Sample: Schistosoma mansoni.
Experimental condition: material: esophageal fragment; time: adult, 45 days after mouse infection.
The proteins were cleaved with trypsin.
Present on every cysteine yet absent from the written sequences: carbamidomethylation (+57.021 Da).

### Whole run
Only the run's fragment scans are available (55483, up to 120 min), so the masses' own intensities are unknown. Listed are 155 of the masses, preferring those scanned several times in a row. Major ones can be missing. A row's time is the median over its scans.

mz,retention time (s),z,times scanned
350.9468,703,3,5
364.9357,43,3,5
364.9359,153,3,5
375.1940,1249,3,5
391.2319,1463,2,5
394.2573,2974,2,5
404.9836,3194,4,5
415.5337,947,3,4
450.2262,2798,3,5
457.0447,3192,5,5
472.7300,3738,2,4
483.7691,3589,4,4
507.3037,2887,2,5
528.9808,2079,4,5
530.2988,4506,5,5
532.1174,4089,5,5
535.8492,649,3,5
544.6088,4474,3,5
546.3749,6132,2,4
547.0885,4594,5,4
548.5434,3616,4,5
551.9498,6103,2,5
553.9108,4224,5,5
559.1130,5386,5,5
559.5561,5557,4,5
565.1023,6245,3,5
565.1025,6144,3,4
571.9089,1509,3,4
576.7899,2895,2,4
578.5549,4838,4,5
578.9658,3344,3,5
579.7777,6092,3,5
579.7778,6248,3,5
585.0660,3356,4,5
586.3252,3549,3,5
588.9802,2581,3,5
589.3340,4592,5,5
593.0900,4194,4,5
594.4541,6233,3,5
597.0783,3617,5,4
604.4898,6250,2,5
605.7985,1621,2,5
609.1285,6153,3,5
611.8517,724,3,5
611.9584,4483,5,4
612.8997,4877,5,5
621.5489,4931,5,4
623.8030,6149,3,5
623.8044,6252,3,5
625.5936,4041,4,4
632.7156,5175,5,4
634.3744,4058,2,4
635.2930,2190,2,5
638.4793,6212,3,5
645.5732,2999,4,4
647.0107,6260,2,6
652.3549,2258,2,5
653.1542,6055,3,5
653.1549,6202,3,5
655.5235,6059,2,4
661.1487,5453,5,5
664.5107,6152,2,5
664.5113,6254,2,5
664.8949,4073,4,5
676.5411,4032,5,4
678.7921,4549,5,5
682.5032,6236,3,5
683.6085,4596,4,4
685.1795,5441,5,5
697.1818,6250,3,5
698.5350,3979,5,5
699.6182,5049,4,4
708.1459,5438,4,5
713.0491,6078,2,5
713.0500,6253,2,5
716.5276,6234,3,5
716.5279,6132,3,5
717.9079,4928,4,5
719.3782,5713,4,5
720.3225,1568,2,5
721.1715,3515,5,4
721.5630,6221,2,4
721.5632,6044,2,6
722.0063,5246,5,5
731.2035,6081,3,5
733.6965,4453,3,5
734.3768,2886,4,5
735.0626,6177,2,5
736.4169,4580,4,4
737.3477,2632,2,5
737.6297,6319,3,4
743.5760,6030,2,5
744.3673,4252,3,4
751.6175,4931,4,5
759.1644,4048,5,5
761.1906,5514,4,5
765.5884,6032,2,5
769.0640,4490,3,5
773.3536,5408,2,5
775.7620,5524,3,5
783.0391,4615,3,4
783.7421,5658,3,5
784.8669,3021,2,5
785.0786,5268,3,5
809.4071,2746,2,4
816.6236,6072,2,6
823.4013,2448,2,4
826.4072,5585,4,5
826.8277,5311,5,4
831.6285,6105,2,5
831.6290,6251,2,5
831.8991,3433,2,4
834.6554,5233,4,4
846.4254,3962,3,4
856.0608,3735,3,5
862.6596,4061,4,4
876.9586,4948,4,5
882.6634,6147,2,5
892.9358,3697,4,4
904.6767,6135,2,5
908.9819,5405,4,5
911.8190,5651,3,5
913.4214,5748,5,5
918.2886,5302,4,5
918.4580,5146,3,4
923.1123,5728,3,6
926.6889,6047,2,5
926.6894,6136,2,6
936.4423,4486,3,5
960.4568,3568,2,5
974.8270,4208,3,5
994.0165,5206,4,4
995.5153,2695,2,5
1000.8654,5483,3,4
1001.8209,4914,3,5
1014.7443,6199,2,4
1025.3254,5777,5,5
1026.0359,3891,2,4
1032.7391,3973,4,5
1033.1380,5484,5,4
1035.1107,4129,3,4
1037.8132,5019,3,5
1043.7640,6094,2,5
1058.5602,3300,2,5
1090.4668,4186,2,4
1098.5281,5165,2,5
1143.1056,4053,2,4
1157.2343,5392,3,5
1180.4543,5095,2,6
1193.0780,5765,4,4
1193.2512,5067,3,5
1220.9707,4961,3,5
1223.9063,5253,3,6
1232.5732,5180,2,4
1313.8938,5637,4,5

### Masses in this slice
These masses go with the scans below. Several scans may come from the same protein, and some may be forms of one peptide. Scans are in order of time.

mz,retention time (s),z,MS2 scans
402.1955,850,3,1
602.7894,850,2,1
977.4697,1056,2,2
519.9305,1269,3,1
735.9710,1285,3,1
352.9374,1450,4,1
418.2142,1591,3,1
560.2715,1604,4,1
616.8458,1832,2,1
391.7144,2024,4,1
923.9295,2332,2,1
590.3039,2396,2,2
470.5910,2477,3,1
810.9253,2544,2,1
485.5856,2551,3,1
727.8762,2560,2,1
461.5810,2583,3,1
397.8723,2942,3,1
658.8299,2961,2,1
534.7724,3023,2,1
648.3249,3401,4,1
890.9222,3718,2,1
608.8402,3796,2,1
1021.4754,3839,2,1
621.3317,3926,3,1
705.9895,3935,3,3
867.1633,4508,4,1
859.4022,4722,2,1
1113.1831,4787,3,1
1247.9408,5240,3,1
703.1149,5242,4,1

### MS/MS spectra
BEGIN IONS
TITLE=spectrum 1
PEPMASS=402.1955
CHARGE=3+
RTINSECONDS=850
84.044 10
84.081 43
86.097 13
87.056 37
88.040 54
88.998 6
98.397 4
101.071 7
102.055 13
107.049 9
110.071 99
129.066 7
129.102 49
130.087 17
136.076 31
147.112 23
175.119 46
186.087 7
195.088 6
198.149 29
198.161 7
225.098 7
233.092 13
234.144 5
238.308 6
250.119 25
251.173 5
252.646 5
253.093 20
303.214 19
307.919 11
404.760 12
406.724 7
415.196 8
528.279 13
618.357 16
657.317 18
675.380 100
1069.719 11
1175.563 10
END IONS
Peak identities: 175.12: y1 +R, 303.21: y2 +K, 618.36: y5 +SEV, 675.38: y6 +G, 406.72: y7 2+ +H, 87.06: a1, 250.12: a2, 195.09: HG internal, 225.10: DH-CO internal, 253.09: DH internal, 84.04: Imm-E-H2O, 84.08: Imm-K-NH3, 88.04: Imm-D, 102.06: Imm-E, 110.07: Imm-H, 136.08: Imm-Y
Proposed peptide: NYDHGSEVKR
Estimated confidence: 99%

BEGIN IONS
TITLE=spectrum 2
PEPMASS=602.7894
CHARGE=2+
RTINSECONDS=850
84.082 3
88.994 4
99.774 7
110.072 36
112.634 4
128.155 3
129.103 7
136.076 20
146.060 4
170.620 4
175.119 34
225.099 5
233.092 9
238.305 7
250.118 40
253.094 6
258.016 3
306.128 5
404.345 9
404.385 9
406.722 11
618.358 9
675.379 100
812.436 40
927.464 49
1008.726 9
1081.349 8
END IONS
Same neutral mass as scan 1, at another charge and at about the same time. Recurring here: that scan's y1, y5, y6 and y7 2+.
Peak identities: 175.12: y1 +R, 618.36: y5, 675.38: y6 +G, 812.44: y7 +H, 406.72: y7 2+, 927.46: y8 +D, 250.12: a2, 225.10: DH-CO internal, 253.09: DH internal, 84.08: Imm-K-NH3, 110.07: Imm-H, 136.08: Imm-Y
Proposed peptide: NYDHGSEVKR
Estimated confidence: 99%

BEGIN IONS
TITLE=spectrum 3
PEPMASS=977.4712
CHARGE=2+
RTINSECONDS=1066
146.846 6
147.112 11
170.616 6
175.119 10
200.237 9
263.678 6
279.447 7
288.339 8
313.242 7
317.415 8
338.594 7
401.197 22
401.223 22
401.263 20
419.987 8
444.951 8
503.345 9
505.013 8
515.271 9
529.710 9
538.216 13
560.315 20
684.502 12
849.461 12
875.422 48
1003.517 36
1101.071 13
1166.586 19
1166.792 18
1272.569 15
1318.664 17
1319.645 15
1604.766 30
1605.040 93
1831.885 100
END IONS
Peak identities: no assignments
Proposed peptide: none found

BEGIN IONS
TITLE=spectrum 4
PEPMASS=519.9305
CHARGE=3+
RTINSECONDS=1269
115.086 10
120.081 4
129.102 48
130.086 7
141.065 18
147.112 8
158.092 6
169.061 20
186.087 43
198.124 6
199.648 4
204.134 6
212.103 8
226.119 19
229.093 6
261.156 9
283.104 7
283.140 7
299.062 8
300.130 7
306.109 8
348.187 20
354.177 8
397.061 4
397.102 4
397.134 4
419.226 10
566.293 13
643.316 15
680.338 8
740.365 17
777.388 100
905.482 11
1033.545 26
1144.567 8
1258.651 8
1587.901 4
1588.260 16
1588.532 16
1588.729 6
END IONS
Peak identities: 147.11: y1 +K, 204.13: y2 +G, 261.16: y3 +G, 348.19: y4 +S, 419.23: y5 +A, 566.29: y6 +F, 680.34: y7 +N, 777.39: y8 +P, 905.48: y9 +K, 1033.55: y11 +GA, 1258.65: y13 +PQ, 186.09: b2 +AN, 300.13: b3 +N, 129.10: y1-H2O, 130.09: y1-NH3, 1144.57: y12-NH3, 169.06: b2-NH3, 283.10: b3-NH3, 158.09: a2, 198.12: PQ-CO internal, 212.10: NP internal, 226.12: PQ internal, 229.09: NN internal, 283.14: PQG internal, 354.18: PQGA internal, 120.08: Imm-F
Proposed peptide: ANNPQGAKPNFASGGK
Estimated confidence: 99%

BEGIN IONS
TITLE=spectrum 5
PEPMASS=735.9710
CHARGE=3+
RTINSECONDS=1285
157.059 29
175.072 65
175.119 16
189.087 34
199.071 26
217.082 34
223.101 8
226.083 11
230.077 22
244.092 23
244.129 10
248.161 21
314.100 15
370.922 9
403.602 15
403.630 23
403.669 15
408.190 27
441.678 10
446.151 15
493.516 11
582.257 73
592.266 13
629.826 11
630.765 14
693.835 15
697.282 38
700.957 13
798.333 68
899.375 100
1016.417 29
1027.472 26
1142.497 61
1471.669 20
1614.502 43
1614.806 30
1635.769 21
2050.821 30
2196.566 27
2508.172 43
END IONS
Peak identities: 248.16: y2 +TK, 408.19: y3 +C, 582.26: y5 +SS, 697.28: y6 +D, 798.33: y7 +T, 899.38: y8 +T, 1027.47: y9 +K, 1142.50: y10 +D, 1471.67: y13 +SEL, 1016.42: y18 2+, 175.07: b2 +SS, 441.68: y8-NH3 2+, 157.06: b2-H2O, 244.09: b3-H2O, 189.09: SE-CO internal, 199.07: SE-H2O internal, 217.08: SE internal, 230.08: DN internal, 244.13: DK internal, 446.15: SEDN internal
Proposed peptide: SSSEDNDSELDKTTDSSCTK
Estimated confidence: 99%

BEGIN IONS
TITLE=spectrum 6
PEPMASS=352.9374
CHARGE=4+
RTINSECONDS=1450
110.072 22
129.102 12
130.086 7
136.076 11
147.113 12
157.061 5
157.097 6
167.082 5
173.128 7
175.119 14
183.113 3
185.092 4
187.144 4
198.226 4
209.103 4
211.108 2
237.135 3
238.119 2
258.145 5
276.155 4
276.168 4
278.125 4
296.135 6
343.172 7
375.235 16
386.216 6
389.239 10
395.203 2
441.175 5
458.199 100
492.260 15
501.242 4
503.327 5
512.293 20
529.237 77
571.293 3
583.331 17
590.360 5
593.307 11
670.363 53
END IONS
Peak identities: 175.12: y1 +R, 276.17: y2 +T, 375.24: y3 +V, 512.29: y4 +H, 583.33: y5 +A, 670.36: y6 +S, 343.17: b3 +RAD, 458.20: b4 +D, 529.24: b5 +A, 441.18: b4-NH3, 501.24: a5, 157.10: PS-CO internal, 167.08: PS-H2O internal, 185.09: PS internal, 209.10: AH internal, 237.14: HV internal, 278.13: SAH-H2O internal, 296.14: SAH internal, 395.20: SAHV internal, 593.31: PSAHVT internal, 110.07: Imm-H
Proposed peptide: RADDAIPSAHVTR
Estimated confidence: 99%

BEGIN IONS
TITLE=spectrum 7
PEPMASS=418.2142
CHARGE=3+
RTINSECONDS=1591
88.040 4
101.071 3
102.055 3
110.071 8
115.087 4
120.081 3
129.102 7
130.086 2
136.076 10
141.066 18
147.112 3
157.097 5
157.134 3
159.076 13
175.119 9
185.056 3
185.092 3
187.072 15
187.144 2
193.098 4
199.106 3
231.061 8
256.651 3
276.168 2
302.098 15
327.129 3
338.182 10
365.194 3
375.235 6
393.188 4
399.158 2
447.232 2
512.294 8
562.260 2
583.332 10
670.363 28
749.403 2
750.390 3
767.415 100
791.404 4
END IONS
Against scan 6, the neutral mass is about 156.10 Da lighter. The peaks in common include scan 6's y1, y2, y3, y4, y5 and y6. Shifted by that mass: scan 6's b3 to 187.07 (b2 here), b4 to 302.10 (b3 here).
Peak identities: 175.12: y1 +R, 276.17: y2 +T, 375.24: y3 +V, 512.29: y4 +H, 256.65: y4 2+, 583.33: y5 +A, 670.36: y6 +S, 767.42: y7 +P, 187.07: b2 +AD, 302.10: b3 +D, 749.40: y7-H2O, 750.39: y7-NH3, 159.08: a2, 157.10: PS-CO internal, 185.09: PS internal, 231.06: DD internal, 338.18: HVT internal, 393.19: PSAH internal, 88.04: Imm-D, 110.07: Imm-H
Proposed peptide: ADDAIPSAHVTR
Estimated confidence: 99%

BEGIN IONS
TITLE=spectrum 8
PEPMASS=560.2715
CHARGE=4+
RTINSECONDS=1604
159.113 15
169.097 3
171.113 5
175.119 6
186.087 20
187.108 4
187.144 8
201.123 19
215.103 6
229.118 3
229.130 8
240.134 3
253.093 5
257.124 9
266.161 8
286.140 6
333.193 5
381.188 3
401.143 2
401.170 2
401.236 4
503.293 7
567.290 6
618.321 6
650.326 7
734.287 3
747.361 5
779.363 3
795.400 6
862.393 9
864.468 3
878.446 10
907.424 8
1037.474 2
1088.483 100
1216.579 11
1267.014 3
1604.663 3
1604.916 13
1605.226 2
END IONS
Peak identities: 175.12: y1 +R, 503.29: y4 +EKA, 618.32: y5 +D, 747.36: y6 +E, 862.39: y7 +D, 1088.48: y9 +PE, 1216.58: y10 +K, 186.09: b3 +GGA, 257.12: b4 +A, 229.13: y2-NH3, 159.11: SV-CO internal, 169.10: SV-H2O internal, 171.11: AV internal, 187.11: SV internal, 201.12: LS internal, 215.10: VD internal, 229.12: DL internal, 253.09: DH internal, 266.16: HK internal, 286.14: AVD internal, 381.19: DHK internal
Proposed peptide: GGAAVDLSVDHKPEDEDEKAR
Estimated confidence: 90%

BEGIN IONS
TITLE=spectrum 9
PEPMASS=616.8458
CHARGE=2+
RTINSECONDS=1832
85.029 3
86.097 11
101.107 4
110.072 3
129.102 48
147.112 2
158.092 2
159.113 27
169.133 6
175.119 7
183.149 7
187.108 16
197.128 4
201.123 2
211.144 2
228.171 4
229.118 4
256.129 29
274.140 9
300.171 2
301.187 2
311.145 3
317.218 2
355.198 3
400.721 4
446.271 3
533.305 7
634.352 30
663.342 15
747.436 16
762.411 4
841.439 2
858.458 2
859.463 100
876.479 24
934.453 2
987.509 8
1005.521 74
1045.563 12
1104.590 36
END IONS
Peak identities: 175.12: y1 +R, 446.27: y4 +GLT, 533.31: y5 +S, 634.35: y6 +T, 747.44: y7 +I, 876.48: y8 +E, 1005.52: y9 +E, 1104.59: y10 +V, 228.17: b2 +KV, 300.17: b5 2+ +EEI, 158.09: y1-NH3, 987.51: y9-H2O, 211.14: b2-NH3, 101.11: a1, 201.12: VE-CO internal, 229.12: VE internal, 86.10: Imm-L/I
Proposed peptide: KVEEITSGLTR
Estimated confidence: 99%

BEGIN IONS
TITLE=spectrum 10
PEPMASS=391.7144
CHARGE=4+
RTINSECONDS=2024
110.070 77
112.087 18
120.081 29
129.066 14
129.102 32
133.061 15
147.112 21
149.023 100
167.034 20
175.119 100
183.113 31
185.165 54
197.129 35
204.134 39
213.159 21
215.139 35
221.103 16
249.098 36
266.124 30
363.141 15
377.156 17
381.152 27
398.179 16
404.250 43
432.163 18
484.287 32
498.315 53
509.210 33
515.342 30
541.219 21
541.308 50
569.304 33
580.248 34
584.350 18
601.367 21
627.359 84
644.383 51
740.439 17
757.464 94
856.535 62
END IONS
Peak identities: 175.12: y1 +R, 515.34: y4 +ALR, 644.38: y5 +E, 757.46: y6 +I, 856.54: y7 +V, 381.15: b3 +DQH, 509.21: b4 +Q, 580.25: b5 +A, 498.32: y4-NH3, 627.36: y5-NH3, 740.44: y6-NH3, 484.29: y8-NH3 2+, 363.14: b3-H2O, 185.17: VI-CO internal, 213.16: VI internal, 266.12: QH internal, 110.07: Imm-H, 112.09: Imm-R-NH3
Proposed peptide: DQHQAQVIEALRR
Estimated confidence: 99%

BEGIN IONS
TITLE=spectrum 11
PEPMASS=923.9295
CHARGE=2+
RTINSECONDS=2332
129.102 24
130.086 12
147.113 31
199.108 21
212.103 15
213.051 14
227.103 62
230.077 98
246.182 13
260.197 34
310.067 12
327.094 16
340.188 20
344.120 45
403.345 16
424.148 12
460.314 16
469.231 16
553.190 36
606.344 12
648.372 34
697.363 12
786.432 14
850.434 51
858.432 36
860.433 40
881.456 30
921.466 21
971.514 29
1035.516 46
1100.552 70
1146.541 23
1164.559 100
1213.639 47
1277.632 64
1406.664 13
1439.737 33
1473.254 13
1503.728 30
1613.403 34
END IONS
Peak identities: 147.11: y1 +K, 260.20: y2 +L, 460.31: y4 +TV, 850.43: y7 +NEM(ox), 921.47: y8 +A, 1035.52: y9 +N, 1164.56: y10 +E, 1277.63: y11 +I, 1503.73: y13 +PE, 230.08: b2 +ND, 344.12: b3 +N, 129.10: y1-H2O, 130.09: y1-NH3, 786.43: y7-CH4SO, 971.51: y9-CH4SO, 1100.55: y10-CH4SO, 1146.54: y10-H2O, 1213.64: y11-CH4SO, 1439.74: y13-CH4SO, 213.05: b2-NH3, 327.09: b3-NH3, 424.15: b4-NH3, 553.19: b5-NH3, 199.11: PE-CO internal, 212.10: NP internal, 227.10: PE internal, 340.19: PEI internal, 469.23: PEIE internal
Proposed peptide: NDNPEIENANEM(ox)TVLK
Estimated confidence: 99%

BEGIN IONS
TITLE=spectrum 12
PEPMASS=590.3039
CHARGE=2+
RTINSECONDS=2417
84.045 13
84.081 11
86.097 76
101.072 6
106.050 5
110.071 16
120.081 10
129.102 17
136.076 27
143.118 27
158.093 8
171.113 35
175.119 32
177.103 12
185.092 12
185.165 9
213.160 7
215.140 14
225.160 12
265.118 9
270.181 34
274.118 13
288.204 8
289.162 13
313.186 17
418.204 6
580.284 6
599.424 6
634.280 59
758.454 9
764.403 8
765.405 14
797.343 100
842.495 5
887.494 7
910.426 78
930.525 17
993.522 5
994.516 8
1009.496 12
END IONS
Peak identities: 175.12: y1 +R, 289.16: y2 +N, 418.20: y3 +E, 634.28: y5 +SE, 797.34: y6 +Y, 910.43: y7 +L, 1009.50: y8 +V, 171.11: b2 +GL, 270.18: b3 +V, 158.09: y1-NH3, 143.12: a2, 185.17: LV-CO internal, 213.16: LV internal, 84.05: Imm-E-H2O, 86.10: Imm-L/I, 136.08: Imm-Y
Proposed peptide: GLVLYSEENR
Estimated confidence: 99%

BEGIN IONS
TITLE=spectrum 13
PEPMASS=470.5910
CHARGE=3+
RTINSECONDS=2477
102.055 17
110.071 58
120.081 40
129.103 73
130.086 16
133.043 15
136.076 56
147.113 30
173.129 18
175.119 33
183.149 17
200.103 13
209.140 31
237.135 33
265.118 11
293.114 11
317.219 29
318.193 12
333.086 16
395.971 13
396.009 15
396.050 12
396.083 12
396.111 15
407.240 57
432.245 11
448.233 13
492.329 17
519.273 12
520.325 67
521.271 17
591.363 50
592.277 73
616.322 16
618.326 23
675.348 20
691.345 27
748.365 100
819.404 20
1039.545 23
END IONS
Peak identities: 147.11: y1 +K, 317.22: y3 +GL, 432.25: y4 +D, 592.28: y5 +C, 691.35: y6 +V, 748.37: y7 +G, 819.40: y8 +A, 237.14: b2 +HV, 407.24: b4 +VA, 520.33: b5 +I, 591.36: b6 +A, 129.10: y1-H2O, 130.09: y1-NH3, 318.19: b3-H2O, 209.14: a2, 492.33: a5, 200.10: AAG internal, 333.09: CDG internal, 110.07: Imm-H, 133.04: Imm-C(cam)
Proposed peptide: HVVAIAAGVCDGLK
Estimated confidence: 99%

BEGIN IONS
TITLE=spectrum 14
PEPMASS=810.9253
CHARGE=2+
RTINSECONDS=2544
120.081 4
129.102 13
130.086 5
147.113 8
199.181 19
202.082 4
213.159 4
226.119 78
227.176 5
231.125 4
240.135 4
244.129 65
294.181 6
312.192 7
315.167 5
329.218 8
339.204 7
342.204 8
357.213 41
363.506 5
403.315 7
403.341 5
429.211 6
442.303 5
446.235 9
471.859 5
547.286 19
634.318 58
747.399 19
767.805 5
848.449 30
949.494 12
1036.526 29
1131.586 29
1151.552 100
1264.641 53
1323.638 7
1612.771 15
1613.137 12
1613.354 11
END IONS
Peak identities: 147.11: y1 +K, 446.24: y4 +NNA, 547.29: y5 +T, 634.32: y6 +S, 747.40: y7 +I, 848.45: y8 +T, 949.49: y9 +T, 1036.53: y10 +S, 1151.55: y11 +D, 1264.64: y12 +I, 244.13: b3 +GSV, 357.21: b4 +L, 129.10: y1-H2O, 130.09: y1-NH3, 315.17: y3-NH3, 429.21: y4-NH3, 226.12: b3-H2O, 339.20: b4-H2O, 329.22: a4, 199.18: LI-CO internal, 213.16: VL internal, 227.18: LI internal, 342.20: LID internal
Proposed peptide: GSVLIDSTTISTNNAK
Estimated confidence: 99%

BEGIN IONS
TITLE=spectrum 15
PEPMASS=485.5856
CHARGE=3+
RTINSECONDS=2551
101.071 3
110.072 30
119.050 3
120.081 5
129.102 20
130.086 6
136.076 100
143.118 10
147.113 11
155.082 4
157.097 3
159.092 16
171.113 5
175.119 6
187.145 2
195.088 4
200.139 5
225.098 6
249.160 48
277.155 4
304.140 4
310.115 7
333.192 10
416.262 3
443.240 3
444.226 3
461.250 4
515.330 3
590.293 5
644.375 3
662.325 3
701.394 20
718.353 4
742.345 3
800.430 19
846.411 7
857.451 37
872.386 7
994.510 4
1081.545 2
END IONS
Peak identities: 147.11: y1 +K, 333.19: y2 +W, 461.25: y3 +Q, 590.29: y4 +E, 800.43: y6 +PL, 857.45: y7 +G, 1081.55: y9 +SH, 277.16: b2 +YL, 129.10: y1-H2O, 130.09: y1-NH3, 443.24: y3-H2O, 444.23: y3-NH3, 249.16: a2, 155.08: GP internal, 195.09: HG internal, 225.10: SH internal, 101.07: Imm-Q, 110.07: Imm-H, 136.08: Imm-Y, 159.09: Imm-W
Proposed peptide: YLPSHGPLEQWK
Estimated confidence: 99%
Apparently also in the isolation window: GLVGEVIQR, charge 2, m/z 485.79; its peaks: 171.11: b2, 175.12: y1, 416.26: y3, 515.33: y4, 644.38: y5, 701.39: y6

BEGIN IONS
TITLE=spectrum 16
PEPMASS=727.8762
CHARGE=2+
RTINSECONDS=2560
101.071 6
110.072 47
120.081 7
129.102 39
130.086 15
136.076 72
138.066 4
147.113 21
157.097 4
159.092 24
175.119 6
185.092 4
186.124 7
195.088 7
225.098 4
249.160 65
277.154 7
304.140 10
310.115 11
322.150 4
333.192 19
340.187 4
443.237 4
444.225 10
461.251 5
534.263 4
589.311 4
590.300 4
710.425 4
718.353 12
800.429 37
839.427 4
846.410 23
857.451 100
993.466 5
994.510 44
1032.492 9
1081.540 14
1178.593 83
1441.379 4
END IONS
Same neutral mass as scan 15, in a different charge state and at about the same time. Recurring here: scan 15's b2, y1, y2, y3, y6, y7 and y9.
Peak identities: 147.11: y1 +K, 333.19: y2 +W, 461.25: y3 +Q, 800.43: y6 +PLE, 857.45: y7 +G, 1081.54: y9 +SH, 1178.59: y10 +P, 277.15: b2 +YL, 129.10: y1-H2O, 130.09: y1-NH3, 443.24: y3-H2O, 444.23: y3-NH3, 249.16: a2, 157.10: PS-CO internal, 185.09: PS internal, 195.09: HG internal, 225.10: SH internal, 304.14: PSH-H2O internal, 322.15: PSH internal, 340.19: PLE internal, 589.31: PSHGPL internal, 101.07: Imm-Q, 110.07: Imm-H, 136.08: Imm-Y, 159.09: Imm-W
Proposed peptide: YLPSHGPLEQWK
Estimated confidence: 99%

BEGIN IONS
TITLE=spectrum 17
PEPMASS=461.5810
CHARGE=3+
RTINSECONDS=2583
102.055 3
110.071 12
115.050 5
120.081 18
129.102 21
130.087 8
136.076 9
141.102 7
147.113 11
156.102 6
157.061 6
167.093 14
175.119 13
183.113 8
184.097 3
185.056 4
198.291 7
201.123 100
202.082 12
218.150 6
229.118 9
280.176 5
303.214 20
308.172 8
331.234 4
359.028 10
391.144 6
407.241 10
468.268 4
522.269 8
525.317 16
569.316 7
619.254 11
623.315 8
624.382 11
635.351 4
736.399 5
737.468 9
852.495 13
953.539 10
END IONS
Peak identities: 175.12: y1 +R, 468.27: y4 +GVH, 569.32: y5 +T, 110.07: Imm-H, 120.08: Imm-F
Proposed peptide: TAHFPLFTGVHR
Estimated confidence: 80%
Other possibilities: another sequence or form, probability 20%

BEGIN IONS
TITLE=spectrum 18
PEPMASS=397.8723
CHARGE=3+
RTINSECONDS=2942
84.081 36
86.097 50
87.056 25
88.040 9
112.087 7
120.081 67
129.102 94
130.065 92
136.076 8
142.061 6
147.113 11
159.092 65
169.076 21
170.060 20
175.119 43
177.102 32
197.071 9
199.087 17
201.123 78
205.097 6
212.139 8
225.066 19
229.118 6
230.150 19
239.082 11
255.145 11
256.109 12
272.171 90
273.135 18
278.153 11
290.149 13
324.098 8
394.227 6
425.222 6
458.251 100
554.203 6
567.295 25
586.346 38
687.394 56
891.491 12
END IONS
Peak identities: 175.12: y1 +R, 272.17: y2 +P, 458.25: y3 +W, 586.35: y4 +K, 687.39: y5 +T, 891.49: y7 +GF, 255.15: y2-NH3, 87.06: a1, 273.14: a2, 177.10: GF-CO internal, 205.10: GF internal, 212.14: TK-H2O internal, 230.15: TK internal, 84.08: Imm-K-NH3, 112.09: Imm-R-NH3, 120.08: Imm-F, 159.09: Imm-W
Proposed peptide: NWGFTKWPR
Estimated confidence: 99%

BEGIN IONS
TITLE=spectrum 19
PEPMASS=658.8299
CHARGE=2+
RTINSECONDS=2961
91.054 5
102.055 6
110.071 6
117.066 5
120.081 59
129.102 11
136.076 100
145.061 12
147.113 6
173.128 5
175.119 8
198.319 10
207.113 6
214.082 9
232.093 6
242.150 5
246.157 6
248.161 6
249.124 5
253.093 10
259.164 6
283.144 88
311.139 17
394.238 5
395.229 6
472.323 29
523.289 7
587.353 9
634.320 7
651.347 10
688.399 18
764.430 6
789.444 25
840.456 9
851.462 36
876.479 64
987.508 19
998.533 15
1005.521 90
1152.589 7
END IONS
Peak identities: 147.11: y1 +K, 248.16: y2 +T, 395.23: y3 +F, 523.29: y4 +Q, 651.35: y5 +Q, 764.43: y6 +L, 851.46: y7 +S, 998.53: y8 +F, 145.06: b2 +SG, 232.09: b3 +S, 129.10: y1-H2O, 634.32: y5-NH3, 214.08: b3-H2O, 117.07: a2, 120.08: Imm-F
Proposed peptide: SGSSFSLQQFTK
Estimated confidence: 99%

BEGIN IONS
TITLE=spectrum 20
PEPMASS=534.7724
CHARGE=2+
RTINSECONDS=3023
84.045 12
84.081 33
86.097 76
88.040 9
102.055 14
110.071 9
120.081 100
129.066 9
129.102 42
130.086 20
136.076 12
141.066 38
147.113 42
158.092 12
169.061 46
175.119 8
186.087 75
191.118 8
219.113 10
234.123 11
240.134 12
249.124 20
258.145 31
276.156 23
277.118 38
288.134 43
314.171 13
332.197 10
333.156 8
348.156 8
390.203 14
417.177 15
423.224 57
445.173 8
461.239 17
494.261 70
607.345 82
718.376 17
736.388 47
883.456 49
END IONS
Peak identities: 147.11: y1 +K, 276.16: y2 +E, 423.22: y3 +F, 494.26: y4 +A, 607.35: y5 +L, 736.39: y6 +E, 883.46: y7 +F, 186.09: b2 +AN, 333.16: b3 +F, 129.10: y1-H2O, 130.09: y1-NH3, 258.15: y2-H2O, 718.38: y6-H2O, 169.06: b2-NH3, 445.17: b4-NH3, 158.09: a2, 191.12: AF-CO internal, 219.11: AF internal, 249.12: FE-CO internal, 277.12: FE internal, 314.17: ELA internal, 332.20: LAF internal, 348.16: AFE internal, 390.20: FEL internal, 461.24: FELA internal, 84.05: Imm-E-H2O, 84.08: Imm-K-NH3, 86.10: Imm-L/I, 102.06: Imm-E, 120.08: Imm-F
Proposed peptide: ANFELAFEK
Estimated confidence: 99%

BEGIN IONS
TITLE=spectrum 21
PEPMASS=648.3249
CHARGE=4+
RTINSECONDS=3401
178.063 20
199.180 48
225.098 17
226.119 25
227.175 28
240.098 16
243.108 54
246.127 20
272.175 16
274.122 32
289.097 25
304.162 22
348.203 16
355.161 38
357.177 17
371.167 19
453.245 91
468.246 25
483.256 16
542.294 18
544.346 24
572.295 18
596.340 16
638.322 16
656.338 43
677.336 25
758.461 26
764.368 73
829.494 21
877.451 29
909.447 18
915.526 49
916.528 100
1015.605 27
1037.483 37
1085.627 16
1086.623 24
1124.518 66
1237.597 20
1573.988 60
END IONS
Peak identities: 243.11: y2 +HS, 453.25: y4 +PI, 677.34: y6 +SH, 764.37: y7 +S, 877.45: y8 +L, 1037.48: y9 +C, 1124.52: y10 +S, 1237.60: y11 +L, 274.12: b2 +IC, 225.10: y2-H2O, 572.30: y5-H2O, 246.13: a2, 348.20: HPI internal, 355.16: PQE internal, 357.18: NEL internal, 468.25: PQEL internal, 483.26: KPQE internal
Proposed peptide: ICQNELKPQELLSCLSSHPIHS
Estimated confidence: 90%

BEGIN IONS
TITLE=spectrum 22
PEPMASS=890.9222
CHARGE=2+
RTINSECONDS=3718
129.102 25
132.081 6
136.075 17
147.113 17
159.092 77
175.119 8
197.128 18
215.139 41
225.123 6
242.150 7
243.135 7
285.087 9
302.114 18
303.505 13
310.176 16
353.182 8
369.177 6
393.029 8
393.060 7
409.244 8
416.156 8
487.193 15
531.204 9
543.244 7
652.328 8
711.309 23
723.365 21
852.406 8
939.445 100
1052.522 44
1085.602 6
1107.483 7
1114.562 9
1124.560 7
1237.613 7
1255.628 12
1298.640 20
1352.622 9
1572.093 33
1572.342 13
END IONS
Peak identities: 147.11: y1 +K, 310.18: y2 +Y, 409.24: y3 +V, 652.33: y5 +NE, 723.37: y6 +A, 852.41: y7 +E, 939.45: y8 +S, 1052.52: y9 +I, 1237.61: y11 +NA, 1352.62: y12 +D, 243.14: b2 +EI, 129.10: y1-H2O, 225.12: b2-H2O, 711.31: b6-H2O, 215.14: a2, 302.11: WD internal, 416.16: WDN internal, 487.19: WDNA internal, 136.08: Imm-Y, 159.09: Imm-W
Proposed peptide: EIWDNAISEANEVYK
Estimated confidence: 99%

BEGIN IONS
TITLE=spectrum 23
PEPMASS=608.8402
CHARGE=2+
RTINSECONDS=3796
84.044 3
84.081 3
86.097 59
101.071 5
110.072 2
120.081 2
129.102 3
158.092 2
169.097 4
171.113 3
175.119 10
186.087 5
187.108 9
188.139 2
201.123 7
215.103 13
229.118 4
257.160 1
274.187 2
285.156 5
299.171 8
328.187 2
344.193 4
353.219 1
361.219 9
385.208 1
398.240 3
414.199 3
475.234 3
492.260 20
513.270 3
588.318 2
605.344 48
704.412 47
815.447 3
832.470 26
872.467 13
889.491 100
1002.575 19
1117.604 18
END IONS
Peak identities: 175.12: y1 +R, 274.19: y2 +V, 361.22: y3 +S, 492.26: y4 +M, 605.34: y5 +I, 704.41: y6 +V, 832.47: y7 +Q, 889.49: y8 +G, 1002.58: y9 +I, 1117.60: y10 +D, 215.10: b2 +VD, 328.19: b3 +I, 385.21: b4 +G, 513.27: b5 +Q, 158.09: y1-NH3, 257.16: y2-NH3, 344.19: y3-NH3, 475.23: y4-NH3, 588.32: y5-NH3, 815.45: y7-NH3, 872.47: y8-NH3, 187.11: a2, 171.11: IG internal, 186.09: GQ internal, 201.12: DI-CO internal, 229.12: DI internal, 285.16: GQV internal, 299.17: IGQ internal, 398.24: IGQV internal, 414.20: DIGQ internal, 84.04: Imm-Q-NH3, 86.10: Imm-L/I, 101.07: Imm-Q
Proposed peptide: VDIGQVIMSVR
Estimated confidence: 99%

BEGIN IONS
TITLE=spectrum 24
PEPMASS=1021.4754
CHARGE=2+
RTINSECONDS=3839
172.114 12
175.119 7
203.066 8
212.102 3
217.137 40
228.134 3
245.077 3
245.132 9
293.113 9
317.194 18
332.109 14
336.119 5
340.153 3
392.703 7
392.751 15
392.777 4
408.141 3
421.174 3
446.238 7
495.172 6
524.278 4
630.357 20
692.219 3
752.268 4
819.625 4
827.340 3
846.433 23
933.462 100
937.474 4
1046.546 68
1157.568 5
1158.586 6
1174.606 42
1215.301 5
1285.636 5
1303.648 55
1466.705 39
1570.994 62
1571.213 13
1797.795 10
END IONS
Peak identities: 175.12: y1 +R, 317.19: y3 +AA, 446.24: y4 +E, 630.36: y6 +AL, 846.43: y8 +SE, 933.46: y9 +S, 1046.55: y10 +L, 1174.61: y11 +Q, 1303.65: y12 +E, 1466.71: y13 +Y, 245.13: b2 +MI, 1285.64: y12-H2O, 217.14: a2, 203.07: SD internal, 245.08: DE internal, 293.11: EY internal, 332.11: SDE internal, 408.14: DEY internal, 421.17: YEQ internal, 495.17: SDEY internal
Proposed peptide: MISDEYEQLSSEALEAAR
Estimated confidence: 99%

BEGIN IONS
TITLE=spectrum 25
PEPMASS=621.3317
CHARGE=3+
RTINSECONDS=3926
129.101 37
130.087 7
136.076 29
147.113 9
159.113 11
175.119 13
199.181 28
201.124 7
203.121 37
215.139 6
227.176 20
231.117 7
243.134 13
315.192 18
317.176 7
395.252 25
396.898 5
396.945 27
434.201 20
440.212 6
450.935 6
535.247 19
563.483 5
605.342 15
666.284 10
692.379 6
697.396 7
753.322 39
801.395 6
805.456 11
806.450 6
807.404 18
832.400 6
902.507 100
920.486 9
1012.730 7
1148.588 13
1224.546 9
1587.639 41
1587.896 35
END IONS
Peak identities: no assignments
Proposed peptide: unassigned

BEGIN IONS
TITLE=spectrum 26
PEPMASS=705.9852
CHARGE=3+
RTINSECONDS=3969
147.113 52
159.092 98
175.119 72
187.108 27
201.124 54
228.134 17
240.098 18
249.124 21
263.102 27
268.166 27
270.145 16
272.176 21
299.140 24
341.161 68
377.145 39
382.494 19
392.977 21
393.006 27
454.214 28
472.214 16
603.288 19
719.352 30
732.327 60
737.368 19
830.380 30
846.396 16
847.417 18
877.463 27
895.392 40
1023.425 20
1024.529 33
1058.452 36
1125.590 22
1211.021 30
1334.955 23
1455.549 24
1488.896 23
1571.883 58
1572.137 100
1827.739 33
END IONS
Peak identities: 147.11: y1 +K, 603.29: y5, 732.33: y6 +E, 895.39: y7 +Y, 1058.45: y8 +Y, 263.10: b2 +FD, 377.15: b3 +N, 830.38: b7, 472.21: b4-H2O, 268.17: LPG internal, 341.16: PGW internal, 159.09: Imm-W
Proposed peptide: FDNLPGWVEYYENNNNK
Estimated confidence: 99%

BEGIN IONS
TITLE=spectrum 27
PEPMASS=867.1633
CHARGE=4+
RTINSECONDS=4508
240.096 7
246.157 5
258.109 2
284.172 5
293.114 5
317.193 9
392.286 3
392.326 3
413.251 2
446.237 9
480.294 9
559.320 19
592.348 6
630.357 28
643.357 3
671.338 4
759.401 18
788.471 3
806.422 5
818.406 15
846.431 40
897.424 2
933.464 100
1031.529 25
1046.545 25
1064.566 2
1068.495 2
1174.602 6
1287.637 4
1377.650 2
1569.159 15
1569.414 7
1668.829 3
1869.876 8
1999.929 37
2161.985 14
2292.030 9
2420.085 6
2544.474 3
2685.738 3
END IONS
Compared with scan 24, the neutral mass is about 1423.69 Da heavier. Recurring here: scan 24's y3, y4, y6, y8, y9, y10 and y11. Shifted by that mass: that scan's b2 to 1668.83 (b14 here).
Peak identities: 246.16: y2 +AR, 317.19: y3 +A, 446.24: y4 +E, 559.32: y5 +L, 630.36: y6 +A, 759.40: y7 +E, 846.43: y8 +S, 933.46: y9 +S, 1046.55: y10 +L, 1174.60: y11 +Q, 413.25: b4, 671.34: b6 +EE, 818.41: b7 +F, 1287.64: b11, 1668.83: b14 +HMI, 1999.93: b17 +SDE, 2292.03: b19 +YE, 2420.09: b20 +Q, 2161.99: y19-NH3, 240.10: EQ-H2O internal, 258.11: EQ internal, 293.11: EY internal
Proposed peptide: KANVEEFPLCVHMISDEYEQLSSEALEAAR
Estimated confidence: 99%

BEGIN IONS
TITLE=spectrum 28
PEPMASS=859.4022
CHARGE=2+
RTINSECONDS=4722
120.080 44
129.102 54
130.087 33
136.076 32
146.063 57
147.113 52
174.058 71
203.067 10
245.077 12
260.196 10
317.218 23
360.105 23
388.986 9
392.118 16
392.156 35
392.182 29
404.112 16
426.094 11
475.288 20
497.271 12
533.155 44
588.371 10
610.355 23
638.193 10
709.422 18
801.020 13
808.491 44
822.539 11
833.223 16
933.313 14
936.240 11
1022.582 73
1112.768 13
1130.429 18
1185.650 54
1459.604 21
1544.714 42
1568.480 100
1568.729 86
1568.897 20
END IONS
Peak identities: no assignments
Proposed peptide: none found

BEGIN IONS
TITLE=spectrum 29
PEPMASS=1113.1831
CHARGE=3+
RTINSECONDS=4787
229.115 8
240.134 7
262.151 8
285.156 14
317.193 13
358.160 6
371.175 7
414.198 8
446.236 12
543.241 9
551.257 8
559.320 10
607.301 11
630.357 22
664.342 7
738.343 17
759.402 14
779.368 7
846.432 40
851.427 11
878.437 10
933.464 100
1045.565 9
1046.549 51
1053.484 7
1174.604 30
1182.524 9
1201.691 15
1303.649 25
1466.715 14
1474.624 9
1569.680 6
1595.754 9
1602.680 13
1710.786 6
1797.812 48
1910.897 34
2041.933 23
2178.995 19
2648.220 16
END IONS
Against scan 27, the neutral mass is about 128.10 Da lighter. Shared peaks include that scan's y4, y5, y6, y7, y8, y9, y10 and y11. Shifted by that mass: that scan's b4 to 285.16 (b3 here), b6 to 543.24 (b5 here).
Peak identities: 317.19: y3 +AAR, 446.24: y4 +E, 559.32: y5 +L, 630.36: y6 +A, 759.40: y7 +E, 846.43: y8 +S, 933.46: y9 +S, 1046.55: y10 +L, 1174.60: y11 +Q, 1303.65: y12 +E, 1466.72: y13 +Y, 1595.75: y14 +E, 1710.79: y15 +D, 1797.81: y16 +S, 1910.90: y17 +I, 2041.93: y18 +M, 2179.00: y19 +H, 2648.22: y23, 285.16: b3 +ANV, 414.20: b4 +E, 543.24: b5 +E, 358.16: VEE internal, 371.18: PLC internal, 607.30: PLCVH internal, 738.34: PLCVHM internal
Proposed peptide: ANVEEFPLCVHMISDEYEQLSSEALEAAR
Estimated confidence: 99%

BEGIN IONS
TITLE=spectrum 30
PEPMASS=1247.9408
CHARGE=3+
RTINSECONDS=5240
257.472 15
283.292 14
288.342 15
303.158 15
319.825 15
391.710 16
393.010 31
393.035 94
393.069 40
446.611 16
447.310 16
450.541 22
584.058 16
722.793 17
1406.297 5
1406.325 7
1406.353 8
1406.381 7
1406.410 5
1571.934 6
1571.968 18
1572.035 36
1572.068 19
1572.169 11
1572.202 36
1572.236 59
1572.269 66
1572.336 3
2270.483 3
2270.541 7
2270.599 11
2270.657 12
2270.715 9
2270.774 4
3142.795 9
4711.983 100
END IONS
Peak identities: no assignments
Proposed peptide: none found

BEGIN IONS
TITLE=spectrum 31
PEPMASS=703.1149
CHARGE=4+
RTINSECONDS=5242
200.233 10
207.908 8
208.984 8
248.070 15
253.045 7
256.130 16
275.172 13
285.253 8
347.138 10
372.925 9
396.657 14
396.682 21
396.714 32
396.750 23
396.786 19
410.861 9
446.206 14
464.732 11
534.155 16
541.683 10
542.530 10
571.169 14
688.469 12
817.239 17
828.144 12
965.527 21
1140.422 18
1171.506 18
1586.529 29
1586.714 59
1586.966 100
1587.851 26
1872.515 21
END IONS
Peak identities: 275.17: y3 +GAK, 965.53: y9, 248.07: b2 +SC, 347.14: b3 +V, 446.21: b4 +V
Proposed peptide: SCVVVSGATTAIEIAEQQFTEVTIGAK
Estimated confidence: 60%
Other possibilities: another sequence or form, probability 40%

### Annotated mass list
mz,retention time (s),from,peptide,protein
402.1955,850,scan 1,NYDHGSEVKR,Glycerol-3-phosphate dehydrogenase [NAD(+)] (A0A3Q0KSF8)
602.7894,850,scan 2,NYDHGSEVKR,Glycerol-3-phosphate dehydrogenase [NAD(+)] (A0A3Q0KSF8)
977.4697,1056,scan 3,no label,-
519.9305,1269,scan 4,ANNPQGAKPNFASGGK,Putative alpha-actinin (G4VB07)
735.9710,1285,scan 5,SSSEDNDSELDKTTDSSCTK,protein-serine/threonine phosphatase (A0A3Q0KSI8)
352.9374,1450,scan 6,RADDAIPSAHVTR,26S proteasome non-ATPase regulatory subunit 8 (G4M1T7)
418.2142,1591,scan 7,ADDAIPSAHVTR,26S proteasome non-ATPase regulatory subunit 8 (G4M1T7)
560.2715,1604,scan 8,GGAAVDLSVDHKPEDEDEKAR,protein-serine/threonine phosphatase (A0A3Q0KSI8)
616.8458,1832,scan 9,KVEEITSGLTR,26S proteasome non-ATPase regulatory subunit 8 (G4M1T7)
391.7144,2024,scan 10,DQHQAQVIEALRR,"60S ribosomal protein L10, putative (G4M0K4)"
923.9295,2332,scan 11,NDNPEIENANEM(ox)TVLK,Ubiquitin-like-conjugating enzyme ATG3 (G4VTM4)
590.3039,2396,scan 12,GLVLYSEENR,Glycerol-3-phosphate dehydrogenase [NAD(+)] (A0A3Q0KSF8)
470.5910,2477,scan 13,HVVAIAAGVCDGLK,a variant or close relative of Glycerol-3-phosphate dehydrogenase [NAD(+)] (A0A3Q0KSF8)
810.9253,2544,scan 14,GSVLIDSTTISTNNAK,protein-serine/threonine phosphatase (A0A3Q0KSI8)
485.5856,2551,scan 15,YLPSHGPLEQWK,"60S ribosomal protein L10, putative (G4M0K4)"
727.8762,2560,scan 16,YLPSHGPLEQWK,"60S ribosomal protein L10, putative (G4M0K4)"
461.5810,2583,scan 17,TAHFPLFTGVHR (uncertain),"Glycerol-3-phosphate dehydrogenase [NAD(+)] (A0A3Q0KSF8), if the peptide is right"
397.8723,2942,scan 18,NWGFTKWPR,"60S ribosomal protein L10, putative (G4M0K4)"
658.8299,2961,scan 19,SGSSFSLQQFTK,Glycerol-3-phosphate dehydrogenase [NAD(+)] (A0A3Q0KSF8)
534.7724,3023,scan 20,ANFELAFEK,Putative alpha-actinin (G4VB07)
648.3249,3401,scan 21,ICQNELKPQELLSCLSSHPIHS,Glycerol-3-phosphate dehydrogenase [NAD(+)] (A0A3Q0KSF8)
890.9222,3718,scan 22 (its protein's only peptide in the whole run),EIWDNAISEANEVYK,Transmembrane protein 222 (A0A3Q0KG57) (rests on one peptide)
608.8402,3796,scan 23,VDIGQVIMSVR,"60S ribosomal protein L10, putative (G4M0K4)"
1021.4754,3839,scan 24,MISDEYEQLSSEALEAAR,"60S ribosomal protein L10, putative (G4M0K4)"
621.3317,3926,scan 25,no label,-
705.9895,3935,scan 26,FDNLPGWVEYYENNNNK,protein-serine/threonine phosphatase (A0A3Q0KSI8)
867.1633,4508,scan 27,KANVEEFPLCVHMISDEYEQLSSEALEAAR,"60S ribosomal protein L10, putative (G4M0K4)"
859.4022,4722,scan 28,no label,-
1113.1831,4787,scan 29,ANVEEFPLCVHMISDEYEQLSSEALEAAR,"60S ribosomal protein L10, putative (G4M0K4)"
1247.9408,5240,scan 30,no label,-
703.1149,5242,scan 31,SCVVVSGATTAIEIAEQQFTEVTIGAK (uncertain),"Glycerol-3-phosphate dehydrogenase [NAD(+)] (A0A3Q0KSF8), if the peptide is right"

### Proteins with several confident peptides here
- Scans 1, 2, 12, 13, 19 and 21: 5 peptides of Glycerol-3-phosphate dehydrogenase [NAD(+)] (A0A3Q0KSF8) or of its close relatives. Scans 17 and 31 may belong here too.
- Scans 4 and 20: 2 peptides of Putative alpha-actinin (G4VB07). These scans cover residues 10-25 and 88-96 of its 162 residues.
- Scans 5, 8, 14 and 26: 4 peptides of protein-serine/threonine phosphatase (A0A3Q0KSI8). These scans cover residues 206-225, 401-421 and 583-615 of its 697 residues.
- Scans 6, 7 and 9: 3 peptides of 26S proteasome non-ATPase regulatory subunit 8 (G4M1T7). These scans cover residues 32-42 and 240-252 of its 265 residues.
- Scans 10, 15, 16, 18, 23, 24, 27 and 29: 7 peptides of 60S ribosomal protein L10, putative (G4M0K4). These scans cover residues 40-69, 129-139, 142-154, 170-178 and 199-210 of its 221 residues.